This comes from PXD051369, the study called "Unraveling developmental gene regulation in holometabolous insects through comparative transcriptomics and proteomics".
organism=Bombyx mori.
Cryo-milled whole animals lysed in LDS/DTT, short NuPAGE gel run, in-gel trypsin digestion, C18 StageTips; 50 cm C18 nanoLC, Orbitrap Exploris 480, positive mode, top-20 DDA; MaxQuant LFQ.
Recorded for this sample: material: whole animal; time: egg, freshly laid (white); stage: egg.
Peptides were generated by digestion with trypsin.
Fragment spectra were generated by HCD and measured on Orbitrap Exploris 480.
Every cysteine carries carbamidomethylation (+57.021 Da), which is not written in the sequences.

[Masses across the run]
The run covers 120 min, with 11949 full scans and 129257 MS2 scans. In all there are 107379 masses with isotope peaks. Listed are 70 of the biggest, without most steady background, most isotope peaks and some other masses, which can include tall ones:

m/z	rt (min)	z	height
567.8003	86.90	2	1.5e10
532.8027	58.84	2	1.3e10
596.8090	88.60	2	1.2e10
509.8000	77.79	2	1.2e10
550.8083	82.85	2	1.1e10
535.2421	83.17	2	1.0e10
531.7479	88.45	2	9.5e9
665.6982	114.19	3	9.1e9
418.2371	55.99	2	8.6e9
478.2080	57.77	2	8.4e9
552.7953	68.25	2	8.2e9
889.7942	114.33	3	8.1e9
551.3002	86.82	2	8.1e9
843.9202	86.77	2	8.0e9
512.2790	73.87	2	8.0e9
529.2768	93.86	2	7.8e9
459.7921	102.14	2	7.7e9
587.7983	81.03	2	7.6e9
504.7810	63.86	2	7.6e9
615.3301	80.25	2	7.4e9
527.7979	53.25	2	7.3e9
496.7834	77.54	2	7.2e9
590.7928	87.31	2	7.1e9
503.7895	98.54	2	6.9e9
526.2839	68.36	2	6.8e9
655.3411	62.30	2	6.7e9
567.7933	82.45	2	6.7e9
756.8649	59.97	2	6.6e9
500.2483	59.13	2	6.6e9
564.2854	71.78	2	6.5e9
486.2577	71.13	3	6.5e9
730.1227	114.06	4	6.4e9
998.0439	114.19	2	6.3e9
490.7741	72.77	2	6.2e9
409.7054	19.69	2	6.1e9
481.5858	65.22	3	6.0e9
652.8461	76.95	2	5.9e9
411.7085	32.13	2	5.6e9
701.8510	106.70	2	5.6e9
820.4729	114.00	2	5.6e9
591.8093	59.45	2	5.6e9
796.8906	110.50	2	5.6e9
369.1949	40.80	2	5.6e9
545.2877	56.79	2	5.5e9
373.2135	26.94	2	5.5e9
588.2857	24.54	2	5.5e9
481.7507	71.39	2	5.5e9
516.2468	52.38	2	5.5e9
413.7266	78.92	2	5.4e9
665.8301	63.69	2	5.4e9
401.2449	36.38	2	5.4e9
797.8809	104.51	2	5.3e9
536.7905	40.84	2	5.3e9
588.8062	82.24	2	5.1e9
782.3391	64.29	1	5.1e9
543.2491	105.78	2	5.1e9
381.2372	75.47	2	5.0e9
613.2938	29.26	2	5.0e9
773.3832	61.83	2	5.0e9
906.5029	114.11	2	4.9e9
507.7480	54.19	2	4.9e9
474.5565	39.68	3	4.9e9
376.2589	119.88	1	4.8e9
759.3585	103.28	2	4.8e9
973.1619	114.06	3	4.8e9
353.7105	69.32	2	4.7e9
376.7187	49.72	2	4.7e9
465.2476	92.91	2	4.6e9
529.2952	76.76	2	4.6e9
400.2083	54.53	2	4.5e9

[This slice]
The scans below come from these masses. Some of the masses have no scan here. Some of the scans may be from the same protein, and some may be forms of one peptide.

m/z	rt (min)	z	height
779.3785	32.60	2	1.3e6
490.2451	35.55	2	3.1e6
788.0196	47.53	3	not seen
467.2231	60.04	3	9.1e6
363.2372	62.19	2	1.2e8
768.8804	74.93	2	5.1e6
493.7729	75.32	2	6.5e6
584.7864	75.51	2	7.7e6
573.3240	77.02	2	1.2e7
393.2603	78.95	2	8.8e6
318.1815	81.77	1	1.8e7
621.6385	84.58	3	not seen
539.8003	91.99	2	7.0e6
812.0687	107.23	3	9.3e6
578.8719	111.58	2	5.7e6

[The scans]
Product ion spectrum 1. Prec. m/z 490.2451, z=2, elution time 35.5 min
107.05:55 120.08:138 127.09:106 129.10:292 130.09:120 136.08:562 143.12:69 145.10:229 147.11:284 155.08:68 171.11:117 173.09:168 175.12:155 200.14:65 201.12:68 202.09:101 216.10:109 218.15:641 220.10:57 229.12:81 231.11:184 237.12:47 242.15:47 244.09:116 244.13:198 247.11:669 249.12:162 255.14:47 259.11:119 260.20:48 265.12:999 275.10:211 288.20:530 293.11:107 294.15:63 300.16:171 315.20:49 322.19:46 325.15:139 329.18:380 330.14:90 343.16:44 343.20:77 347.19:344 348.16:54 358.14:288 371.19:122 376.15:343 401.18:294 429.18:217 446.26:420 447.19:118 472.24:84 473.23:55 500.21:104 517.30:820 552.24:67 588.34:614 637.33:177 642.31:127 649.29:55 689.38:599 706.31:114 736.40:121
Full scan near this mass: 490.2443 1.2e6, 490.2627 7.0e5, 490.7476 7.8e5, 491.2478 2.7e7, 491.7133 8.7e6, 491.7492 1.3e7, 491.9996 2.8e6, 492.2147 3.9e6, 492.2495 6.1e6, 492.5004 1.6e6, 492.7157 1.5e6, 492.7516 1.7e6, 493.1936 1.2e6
Best hit: NEVTYTPR
ID confidence: 0.90
From: Protein misato (A0A8R2ARS5)
Peak assignments: 175.12 y1; 637.33 y5; 736.40 y6; 244.09 b2; 343.16 b3; 255.14 y2-NH3; 325.15 b3-H2O; 216.10 a2; 136.08 imm. Y

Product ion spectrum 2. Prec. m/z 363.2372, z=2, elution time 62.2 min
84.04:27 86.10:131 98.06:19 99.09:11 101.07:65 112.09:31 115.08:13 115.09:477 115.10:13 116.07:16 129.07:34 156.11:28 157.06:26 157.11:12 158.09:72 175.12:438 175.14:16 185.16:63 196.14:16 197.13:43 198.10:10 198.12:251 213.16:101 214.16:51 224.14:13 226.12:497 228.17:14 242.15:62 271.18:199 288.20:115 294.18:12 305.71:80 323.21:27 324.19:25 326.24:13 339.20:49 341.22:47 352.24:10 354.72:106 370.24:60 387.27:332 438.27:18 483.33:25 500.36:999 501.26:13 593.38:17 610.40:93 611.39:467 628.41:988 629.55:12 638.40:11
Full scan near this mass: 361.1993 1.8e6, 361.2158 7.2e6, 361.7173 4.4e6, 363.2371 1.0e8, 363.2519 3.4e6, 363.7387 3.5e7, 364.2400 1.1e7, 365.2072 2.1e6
Best hit: not identified

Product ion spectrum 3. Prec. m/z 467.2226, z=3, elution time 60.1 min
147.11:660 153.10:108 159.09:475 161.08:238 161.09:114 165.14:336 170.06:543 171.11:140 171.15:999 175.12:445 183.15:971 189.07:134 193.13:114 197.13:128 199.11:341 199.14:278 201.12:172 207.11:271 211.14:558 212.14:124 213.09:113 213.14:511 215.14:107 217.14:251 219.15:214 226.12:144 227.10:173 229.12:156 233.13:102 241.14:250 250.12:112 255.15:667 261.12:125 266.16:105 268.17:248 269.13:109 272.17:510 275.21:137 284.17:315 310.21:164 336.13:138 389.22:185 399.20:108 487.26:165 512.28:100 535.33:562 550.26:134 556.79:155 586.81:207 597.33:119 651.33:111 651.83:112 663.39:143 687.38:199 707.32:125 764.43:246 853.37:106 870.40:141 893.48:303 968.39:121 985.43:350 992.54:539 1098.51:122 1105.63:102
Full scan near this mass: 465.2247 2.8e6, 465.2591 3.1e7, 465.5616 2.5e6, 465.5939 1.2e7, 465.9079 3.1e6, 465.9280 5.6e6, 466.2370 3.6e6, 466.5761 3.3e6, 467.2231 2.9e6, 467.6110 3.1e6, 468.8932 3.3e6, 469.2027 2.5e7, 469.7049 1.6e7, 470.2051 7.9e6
Best hit: LGMIDNDELDHK
ID confidence: 0.90
From: 1-Cys peroxiredoxin (Prx, A8D0B7)
Peak assignments: 147.11 y1; 284.17 y2; 399.20 y3; 512.28 y4; 870.40 y7; 985.43 y8; 1098.51 y9; 171.11 b2; 266.16 y2-H2O; 853.37 y7-NH3; 968.39 y8-NH3; 153.10 b2-H2O
Further peaks fit a co-eluting peptide: VVPIVETGAPYKK, 3+, precursor 467.61. Ions: 199.14 b2; 275.21 y2; 535.33 y4; 764.43 y7; 893.48 y8; 992.54 y9; 1105.63 y10

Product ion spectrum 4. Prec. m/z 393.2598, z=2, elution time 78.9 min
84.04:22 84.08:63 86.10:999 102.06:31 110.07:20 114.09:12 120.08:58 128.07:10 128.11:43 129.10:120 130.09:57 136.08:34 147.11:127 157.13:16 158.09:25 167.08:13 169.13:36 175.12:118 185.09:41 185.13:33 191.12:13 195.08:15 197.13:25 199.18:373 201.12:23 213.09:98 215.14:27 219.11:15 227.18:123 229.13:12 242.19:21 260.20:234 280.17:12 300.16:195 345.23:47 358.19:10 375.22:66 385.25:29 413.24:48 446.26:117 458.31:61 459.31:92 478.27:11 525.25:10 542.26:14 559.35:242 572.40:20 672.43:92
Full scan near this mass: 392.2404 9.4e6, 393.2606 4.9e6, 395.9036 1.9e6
Best hit: LLIADLK
ID confidence: 0.98
From: Protein misato (A0A8R2ARS5)
Peak assignments: 147.11 y1; 260.20 y2; 375.22 y3; 446.26 y4; 559.35 y5; 672.43 y6; 227.18 b2; 129.10 y1-H2O; 130.09 y1-NH3; 242.19 y2-H2O; 199.18 a2; 157.13 internal IA-CO; 185.13 internal IA; 300.16 internal IAD; 413.24 internal LIAD; 84.08 imm. K-NH3; 86.10 imm. L/I

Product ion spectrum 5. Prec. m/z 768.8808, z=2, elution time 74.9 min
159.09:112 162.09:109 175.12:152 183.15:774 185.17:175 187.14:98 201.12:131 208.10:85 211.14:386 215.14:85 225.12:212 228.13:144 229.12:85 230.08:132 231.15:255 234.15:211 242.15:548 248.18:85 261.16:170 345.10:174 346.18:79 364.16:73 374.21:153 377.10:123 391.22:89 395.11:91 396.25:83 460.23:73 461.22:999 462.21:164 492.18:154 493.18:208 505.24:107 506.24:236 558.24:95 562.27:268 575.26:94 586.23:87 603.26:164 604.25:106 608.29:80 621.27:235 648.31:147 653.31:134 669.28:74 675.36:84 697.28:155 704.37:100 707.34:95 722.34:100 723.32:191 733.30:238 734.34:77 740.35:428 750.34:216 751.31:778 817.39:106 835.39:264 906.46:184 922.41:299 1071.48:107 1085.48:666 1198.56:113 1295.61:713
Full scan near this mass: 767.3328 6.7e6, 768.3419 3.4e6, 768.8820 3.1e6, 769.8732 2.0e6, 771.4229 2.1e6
Best hit: IQPIYSCITPGCK
ID confidence: 0.99
From: Protein misato (A0A8R2ARS5)
Peak assignments: 364.16 y3; 461.22 y4; 562.27 y5; 675.36 y6; 922.41 y8; 1085.48 y9; 1198.56 y10; 1295.61 y11; 648.31 y11²⁺; 242.15 b2; 225.12 b2-NH3; 374.21 internal PIY; 621.27 internal PIYSC

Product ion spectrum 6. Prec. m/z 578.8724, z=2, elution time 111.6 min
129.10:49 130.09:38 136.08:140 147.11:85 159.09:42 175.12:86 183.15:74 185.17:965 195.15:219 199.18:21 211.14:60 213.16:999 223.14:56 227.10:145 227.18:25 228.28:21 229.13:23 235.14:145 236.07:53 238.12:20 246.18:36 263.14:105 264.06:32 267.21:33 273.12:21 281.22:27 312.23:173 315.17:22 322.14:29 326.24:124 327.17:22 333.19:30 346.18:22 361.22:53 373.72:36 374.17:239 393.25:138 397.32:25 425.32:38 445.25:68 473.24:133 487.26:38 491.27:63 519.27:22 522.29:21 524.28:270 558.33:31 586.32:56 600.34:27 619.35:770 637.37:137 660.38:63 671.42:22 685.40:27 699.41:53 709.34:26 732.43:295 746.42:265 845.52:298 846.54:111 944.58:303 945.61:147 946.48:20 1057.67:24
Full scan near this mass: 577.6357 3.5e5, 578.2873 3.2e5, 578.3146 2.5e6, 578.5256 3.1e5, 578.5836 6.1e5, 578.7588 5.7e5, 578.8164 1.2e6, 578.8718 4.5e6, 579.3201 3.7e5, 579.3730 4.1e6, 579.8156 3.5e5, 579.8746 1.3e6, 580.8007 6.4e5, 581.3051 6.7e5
Best hit: VLVLLPEFVK
ID confidence: 0.99
From: 1-Cys peroxiredoxin (Prx, A8D0B7)
Peak assignments: 147.11 y1; 246.18 y2; 393.25 y3; 522.29 y4; 619.35 y5; 732.43 y6; 845.52 y7; 944.58 y8; 1057.67 y9; 213.16 b2; 312.23 b3; 425.32 b4; 129.10 y1-H2O; 130.09 y1-NH3; 195.15 b2-H2O; 185.17 a2; 397.32 a4; 183.15 internal LP-CO; 199.18 internal LL-CO; 211.14 internal LP; 227.10 internal PE; 227.18 internal LL; 326.24 internal LVL; 374.17 internal PEF; 473.24 internal PEFV; 487.26 internal LPEF

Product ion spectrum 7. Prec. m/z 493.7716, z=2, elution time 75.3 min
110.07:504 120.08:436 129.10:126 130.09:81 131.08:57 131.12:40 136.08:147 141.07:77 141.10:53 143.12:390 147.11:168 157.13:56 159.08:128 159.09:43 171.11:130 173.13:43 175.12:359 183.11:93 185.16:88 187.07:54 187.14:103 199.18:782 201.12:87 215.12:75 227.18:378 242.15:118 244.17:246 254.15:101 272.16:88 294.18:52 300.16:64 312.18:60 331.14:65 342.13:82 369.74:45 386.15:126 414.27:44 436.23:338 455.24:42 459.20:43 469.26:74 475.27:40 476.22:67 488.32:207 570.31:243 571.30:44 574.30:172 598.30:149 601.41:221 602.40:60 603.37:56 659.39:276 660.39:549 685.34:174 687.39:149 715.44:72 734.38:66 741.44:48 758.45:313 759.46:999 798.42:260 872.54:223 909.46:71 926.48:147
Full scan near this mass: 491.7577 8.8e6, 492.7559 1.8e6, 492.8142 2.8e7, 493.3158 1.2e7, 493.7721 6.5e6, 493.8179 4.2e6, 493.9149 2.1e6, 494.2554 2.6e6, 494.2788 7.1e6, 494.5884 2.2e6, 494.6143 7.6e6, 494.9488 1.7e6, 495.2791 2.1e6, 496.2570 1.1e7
Best hit: ADLICGLPK
ID confidence: 0.90
From: Damage-control phosphatase ARMT1 (A0A8R2R3N0)
Peak assignments: 147.11 y1; 244.17 y2; 414.27 y4; 574.30 y5; 687.39 y6; 187.07 b2; 300.16 b3; 129.10 y1-H2O; 130.09 y1-NH3; 159.08 a2; 272.16 a3

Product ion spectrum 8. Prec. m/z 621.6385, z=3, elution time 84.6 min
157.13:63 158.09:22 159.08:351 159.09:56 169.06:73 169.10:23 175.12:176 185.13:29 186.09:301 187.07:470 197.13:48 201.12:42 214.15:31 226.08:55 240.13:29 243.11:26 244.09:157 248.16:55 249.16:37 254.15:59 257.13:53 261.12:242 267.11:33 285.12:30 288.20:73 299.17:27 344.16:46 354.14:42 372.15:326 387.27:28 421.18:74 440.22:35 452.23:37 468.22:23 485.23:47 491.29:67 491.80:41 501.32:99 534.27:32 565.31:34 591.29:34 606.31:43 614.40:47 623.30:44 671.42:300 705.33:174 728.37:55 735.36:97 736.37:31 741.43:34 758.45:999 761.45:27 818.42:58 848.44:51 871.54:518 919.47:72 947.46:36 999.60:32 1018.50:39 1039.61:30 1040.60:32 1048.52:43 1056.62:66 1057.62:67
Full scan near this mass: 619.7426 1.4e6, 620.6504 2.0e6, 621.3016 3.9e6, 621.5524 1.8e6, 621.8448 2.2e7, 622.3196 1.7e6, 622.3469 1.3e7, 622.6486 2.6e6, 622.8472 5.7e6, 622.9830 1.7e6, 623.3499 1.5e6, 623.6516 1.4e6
Best hit: no reliable match
A peptide near this m/z would explain some peaks: DAGQISGLNVLR, 2+, precursor 621.84. Ions: 175.12 y1; 187.07 b2; 244.09 b3; 288.20 y2; 372.15 b4; 387.27 y3; 501.32 y4; 671.42 y6; 758.45 y7; 871.54 y8; 999.60 y9; 1056.62 y10

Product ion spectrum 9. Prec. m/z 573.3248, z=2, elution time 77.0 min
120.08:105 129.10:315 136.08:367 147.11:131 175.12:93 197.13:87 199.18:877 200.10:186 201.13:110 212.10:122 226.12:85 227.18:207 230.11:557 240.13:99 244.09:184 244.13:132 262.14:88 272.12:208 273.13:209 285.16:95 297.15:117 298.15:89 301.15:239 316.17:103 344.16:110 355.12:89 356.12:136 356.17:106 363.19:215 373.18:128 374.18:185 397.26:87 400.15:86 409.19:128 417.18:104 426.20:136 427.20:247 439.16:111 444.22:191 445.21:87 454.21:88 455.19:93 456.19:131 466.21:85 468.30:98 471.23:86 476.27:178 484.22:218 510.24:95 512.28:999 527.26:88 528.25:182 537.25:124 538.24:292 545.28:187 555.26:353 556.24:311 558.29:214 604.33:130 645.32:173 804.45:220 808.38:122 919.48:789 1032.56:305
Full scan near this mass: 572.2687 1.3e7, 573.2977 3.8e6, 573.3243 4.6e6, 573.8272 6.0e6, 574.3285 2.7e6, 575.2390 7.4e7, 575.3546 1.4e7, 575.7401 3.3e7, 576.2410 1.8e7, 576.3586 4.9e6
Best hit: ILDSLQLTDK
ID confidence: 0.99
From: 1-Cys peroxiredoxin (Prx, A8D0B7)
Peak assignments: 147.11 y1; 262.14 y2; 363.19 y3; 476.27 y4; 604.33 y5; 804.45 y7; 919.48 y8; 1032.56 y9; 227.18 b2; 129.10 y1-H2O; 244.13 y2-H2O; 199.18 a2

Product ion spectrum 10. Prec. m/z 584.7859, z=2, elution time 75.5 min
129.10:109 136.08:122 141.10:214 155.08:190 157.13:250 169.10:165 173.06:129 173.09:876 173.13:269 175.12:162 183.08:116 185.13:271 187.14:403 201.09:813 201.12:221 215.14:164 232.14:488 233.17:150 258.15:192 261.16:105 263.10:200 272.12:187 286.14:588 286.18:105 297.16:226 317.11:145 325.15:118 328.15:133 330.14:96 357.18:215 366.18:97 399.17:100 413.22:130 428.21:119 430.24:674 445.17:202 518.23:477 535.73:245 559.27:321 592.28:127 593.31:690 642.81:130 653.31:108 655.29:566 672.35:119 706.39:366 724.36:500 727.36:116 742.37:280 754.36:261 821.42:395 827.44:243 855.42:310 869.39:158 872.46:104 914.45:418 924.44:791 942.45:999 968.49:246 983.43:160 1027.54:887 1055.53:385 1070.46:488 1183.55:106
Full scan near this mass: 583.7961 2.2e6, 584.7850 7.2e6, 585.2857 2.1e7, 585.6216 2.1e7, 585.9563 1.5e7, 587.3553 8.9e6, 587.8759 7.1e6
Best hit: EAFDIYPTGR
ID confidence: 0.99
From: Protein misato (A0A8R2ARS5)
Peak assignments: 175.12 y1; 232.14 y2; 430.24 y4; 593.31 y5; 297.16 y5²⁺; 706.39 y6; 821.42 y7; 968.49 y8; 201.09 b2; 413.22 y4-NH3; 183.08 b2-H2O; 330.14 b3-H2O; 445.17 b4-H2O; 173.09 a2; 136.08 imm. Y
Further peaks fit a co-eluting peptide: DGLALTLSNDVHGNDGR, 3+, precursor 585.29. Ions: 173.06 b2; 286.14 b3; 357.18 b4; 518.23 y5; 655.29 y6; 754.36 y7; 869.39 y8; 983.43 y9; 1070.46 y10; 1183.55 y11

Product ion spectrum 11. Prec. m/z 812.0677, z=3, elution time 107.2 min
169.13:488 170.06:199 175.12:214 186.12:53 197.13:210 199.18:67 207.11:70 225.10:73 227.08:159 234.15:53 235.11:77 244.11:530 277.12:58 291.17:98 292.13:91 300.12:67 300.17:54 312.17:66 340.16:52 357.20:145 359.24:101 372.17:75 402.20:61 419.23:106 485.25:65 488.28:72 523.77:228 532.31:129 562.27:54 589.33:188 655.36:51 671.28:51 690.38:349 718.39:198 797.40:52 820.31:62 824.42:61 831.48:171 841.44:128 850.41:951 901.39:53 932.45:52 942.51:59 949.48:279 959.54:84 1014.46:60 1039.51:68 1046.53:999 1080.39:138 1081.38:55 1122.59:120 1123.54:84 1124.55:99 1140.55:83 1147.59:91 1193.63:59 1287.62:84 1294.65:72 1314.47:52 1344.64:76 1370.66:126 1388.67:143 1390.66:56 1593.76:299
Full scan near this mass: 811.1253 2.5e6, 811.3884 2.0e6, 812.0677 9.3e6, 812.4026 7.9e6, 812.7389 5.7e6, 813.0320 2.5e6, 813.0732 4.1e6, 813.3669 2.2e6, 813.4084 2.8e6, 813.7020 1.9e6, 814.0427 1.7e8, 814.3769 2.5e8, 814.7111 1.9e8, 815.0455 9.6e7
Best hit: WGILFSHPSDFTPVCTTELAR
ID confidence: 0.99
From: 1-Cys peroxiredoxin (Prx, A8D0B7)
Peak assignments: 175.12 y1; 359.24 y3; 488.28 y4; 589.33 y5; 690.38 y6; 850.41 y7; 949.48 y8; 1046.53 y9; 523.77 y9²⁺; 1147.59 y10; 1294.65 y11; 1593.76 y14; 1039.51 y18²⁺; 1124.55 y20²⁺; 244.11 b2; 841.44 b7; 1140.55 b10; 1287.62 b11; 1388.67 b12; 932.45 y8-NH3; 1370.66 b12-H2O; 169.13 internal PV-CO; 197.13 internal PV; 225.10 internal SH; 300.12 internal PSD; 372.17 internal FSH; 485.25 internal LFSH

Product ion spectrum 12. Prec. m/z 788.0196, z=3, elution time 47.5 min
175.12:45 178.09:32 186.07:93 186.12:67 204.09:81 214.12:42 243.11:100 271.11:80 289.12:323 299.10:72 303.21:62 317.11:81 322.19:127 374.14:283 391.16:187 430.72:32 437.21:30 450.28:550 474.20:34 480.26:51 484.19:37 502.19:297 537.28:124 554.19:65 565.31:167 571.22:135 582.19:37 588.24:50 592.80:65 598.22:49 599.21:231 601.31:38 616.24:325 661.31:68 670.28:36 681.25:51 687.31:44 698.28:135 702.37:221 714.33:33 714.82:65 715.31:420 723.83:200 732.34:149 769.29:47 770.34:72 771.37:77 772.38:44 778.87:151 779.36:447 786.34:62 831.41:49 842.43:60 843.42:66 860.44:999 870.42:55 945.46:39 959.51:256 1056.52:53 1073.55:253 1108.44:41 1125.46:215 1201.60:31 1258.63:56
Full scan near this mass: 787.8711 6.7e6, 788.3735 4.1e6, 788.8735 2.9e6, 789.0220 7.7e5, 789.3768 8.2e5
Best hit: no peptide assigned

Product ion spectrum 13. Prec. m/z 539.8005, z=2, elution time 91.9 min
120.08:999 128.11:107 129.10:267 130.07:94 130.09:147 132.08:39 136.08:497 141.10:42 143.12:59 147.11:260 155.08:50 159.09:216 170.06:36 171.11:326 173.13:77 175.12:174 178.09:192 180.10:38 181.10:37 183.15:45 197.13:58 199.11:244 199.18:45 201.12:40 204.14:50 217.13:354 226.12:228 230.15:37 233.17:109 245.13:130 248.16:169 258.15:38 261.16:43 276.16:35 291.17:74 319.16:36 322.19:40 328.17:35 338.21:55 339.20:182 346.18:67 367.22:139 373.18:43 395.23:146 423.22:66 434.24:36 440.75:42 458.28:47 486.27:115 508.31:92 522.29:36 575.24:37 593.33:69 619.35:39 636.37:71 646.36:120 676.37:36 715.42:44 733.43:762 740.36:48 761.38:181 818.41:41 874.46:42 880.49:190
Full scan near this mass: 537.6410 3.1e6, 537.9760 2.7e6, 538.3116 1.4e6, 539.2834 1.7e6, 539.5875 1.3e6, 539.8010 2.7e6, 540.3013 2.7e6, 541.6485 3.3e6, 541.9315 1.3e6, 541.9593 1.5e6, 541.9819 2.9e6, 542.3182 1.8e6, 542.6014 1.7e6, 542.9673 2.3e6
Best hit: TPFPQIFTK
ID confidence: 0.99
From: Protein misato (A0A8R2ARS5)
Peak assignments: 147.11 y1; 248.16 y2; 395.23 y3; 508.31 y4; 636.37 y5; 733.43 y6; 367.22 y6²⁺; 880.49 y7; 440.75 y7²⁺; 199.11 b2; 346.18 b3; 129.10 y1-H2O; 130.09 y1-NH3; 230.15 y2-H2O; 619.35 y5-NH3; 715.42 y6-H2O; 181.10 b2-H2O; 328.17 b3-H2O; 171.11 a2; 217.13 internal PF-CO; 226.12 internal PQ; 233.17 internal IF-CO; 245.13 internal PF; 261.16 internal IF; 339.20 internal PQI; 486.27 internal FPQI; 120.08 imm. F

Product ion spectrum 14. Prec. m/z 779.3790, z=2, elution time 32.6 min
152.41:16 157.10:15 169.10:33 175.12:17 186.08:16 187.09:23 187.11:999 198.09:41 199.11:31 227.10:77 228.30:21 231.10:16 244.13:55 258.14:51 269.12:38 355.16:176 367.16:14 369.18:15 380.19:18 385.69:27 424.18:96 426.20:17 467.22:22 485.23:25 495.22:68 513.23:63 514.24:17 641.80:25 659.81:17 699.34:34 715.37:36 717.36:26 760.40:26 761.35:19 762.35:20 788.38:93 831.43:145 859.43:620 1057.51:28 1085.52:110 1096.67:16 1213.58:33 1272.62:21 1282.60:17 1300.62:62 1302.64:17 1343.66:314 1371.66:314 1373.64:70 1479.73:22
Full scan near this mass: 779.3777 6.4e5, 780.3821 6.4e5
Best hit: not identified

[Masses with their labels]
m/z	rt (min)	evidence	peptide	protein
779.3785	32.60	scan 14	unknown	-
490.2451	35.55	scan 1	NEVTYTPR	Protein misato (A0A8R2ARS5)
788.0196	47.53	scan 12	unknown	-
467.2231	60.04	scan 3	LGMIDNDELDHK	Prx
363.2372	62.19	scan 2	unknown	-
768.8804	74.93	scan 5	IQPIYSCITPGCK	Protein misato (A0A8R2ARS5)
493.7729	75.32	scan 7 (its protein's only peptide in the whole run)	ADLICGLPK	Damage-control phosphatase ARMT1 (A0A8R2R3N0) (rests on one peptide)
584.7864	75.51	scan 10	EAFDIYPTGR	Protein misato (A0A8R2ARS5)
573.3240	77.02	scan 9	ILDSLQLTDK	Prx
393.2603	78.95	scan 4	LLIADLK	Protein misato (A0A8R2ARS5)
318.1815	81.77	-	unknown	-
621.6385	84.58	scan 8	unknown	-
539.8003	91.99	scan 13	TPFPQIFTK	Protein misato (A0A8R2ARS5)
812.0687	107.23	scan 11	WGILFSHPSDFTPVCTTELAR	Prx
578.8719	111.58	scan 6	VLVLLPEFVK	Prx

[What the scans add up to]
- Scans 1, 4, 5, 10 and 13: 5 peptides of Protein misato (A0A8R2ARS5). These scans cover residues 54-68, 160-169, 370-382 and 453-461 of its 545 residues.
- Scans 3, 6, 9 and 11: 4 peptides of 1-Cys peroxiredoxin (Prx, A8D0B7). These scans cover residues 30-60, 111-122 and 160-169 of its 223 residues.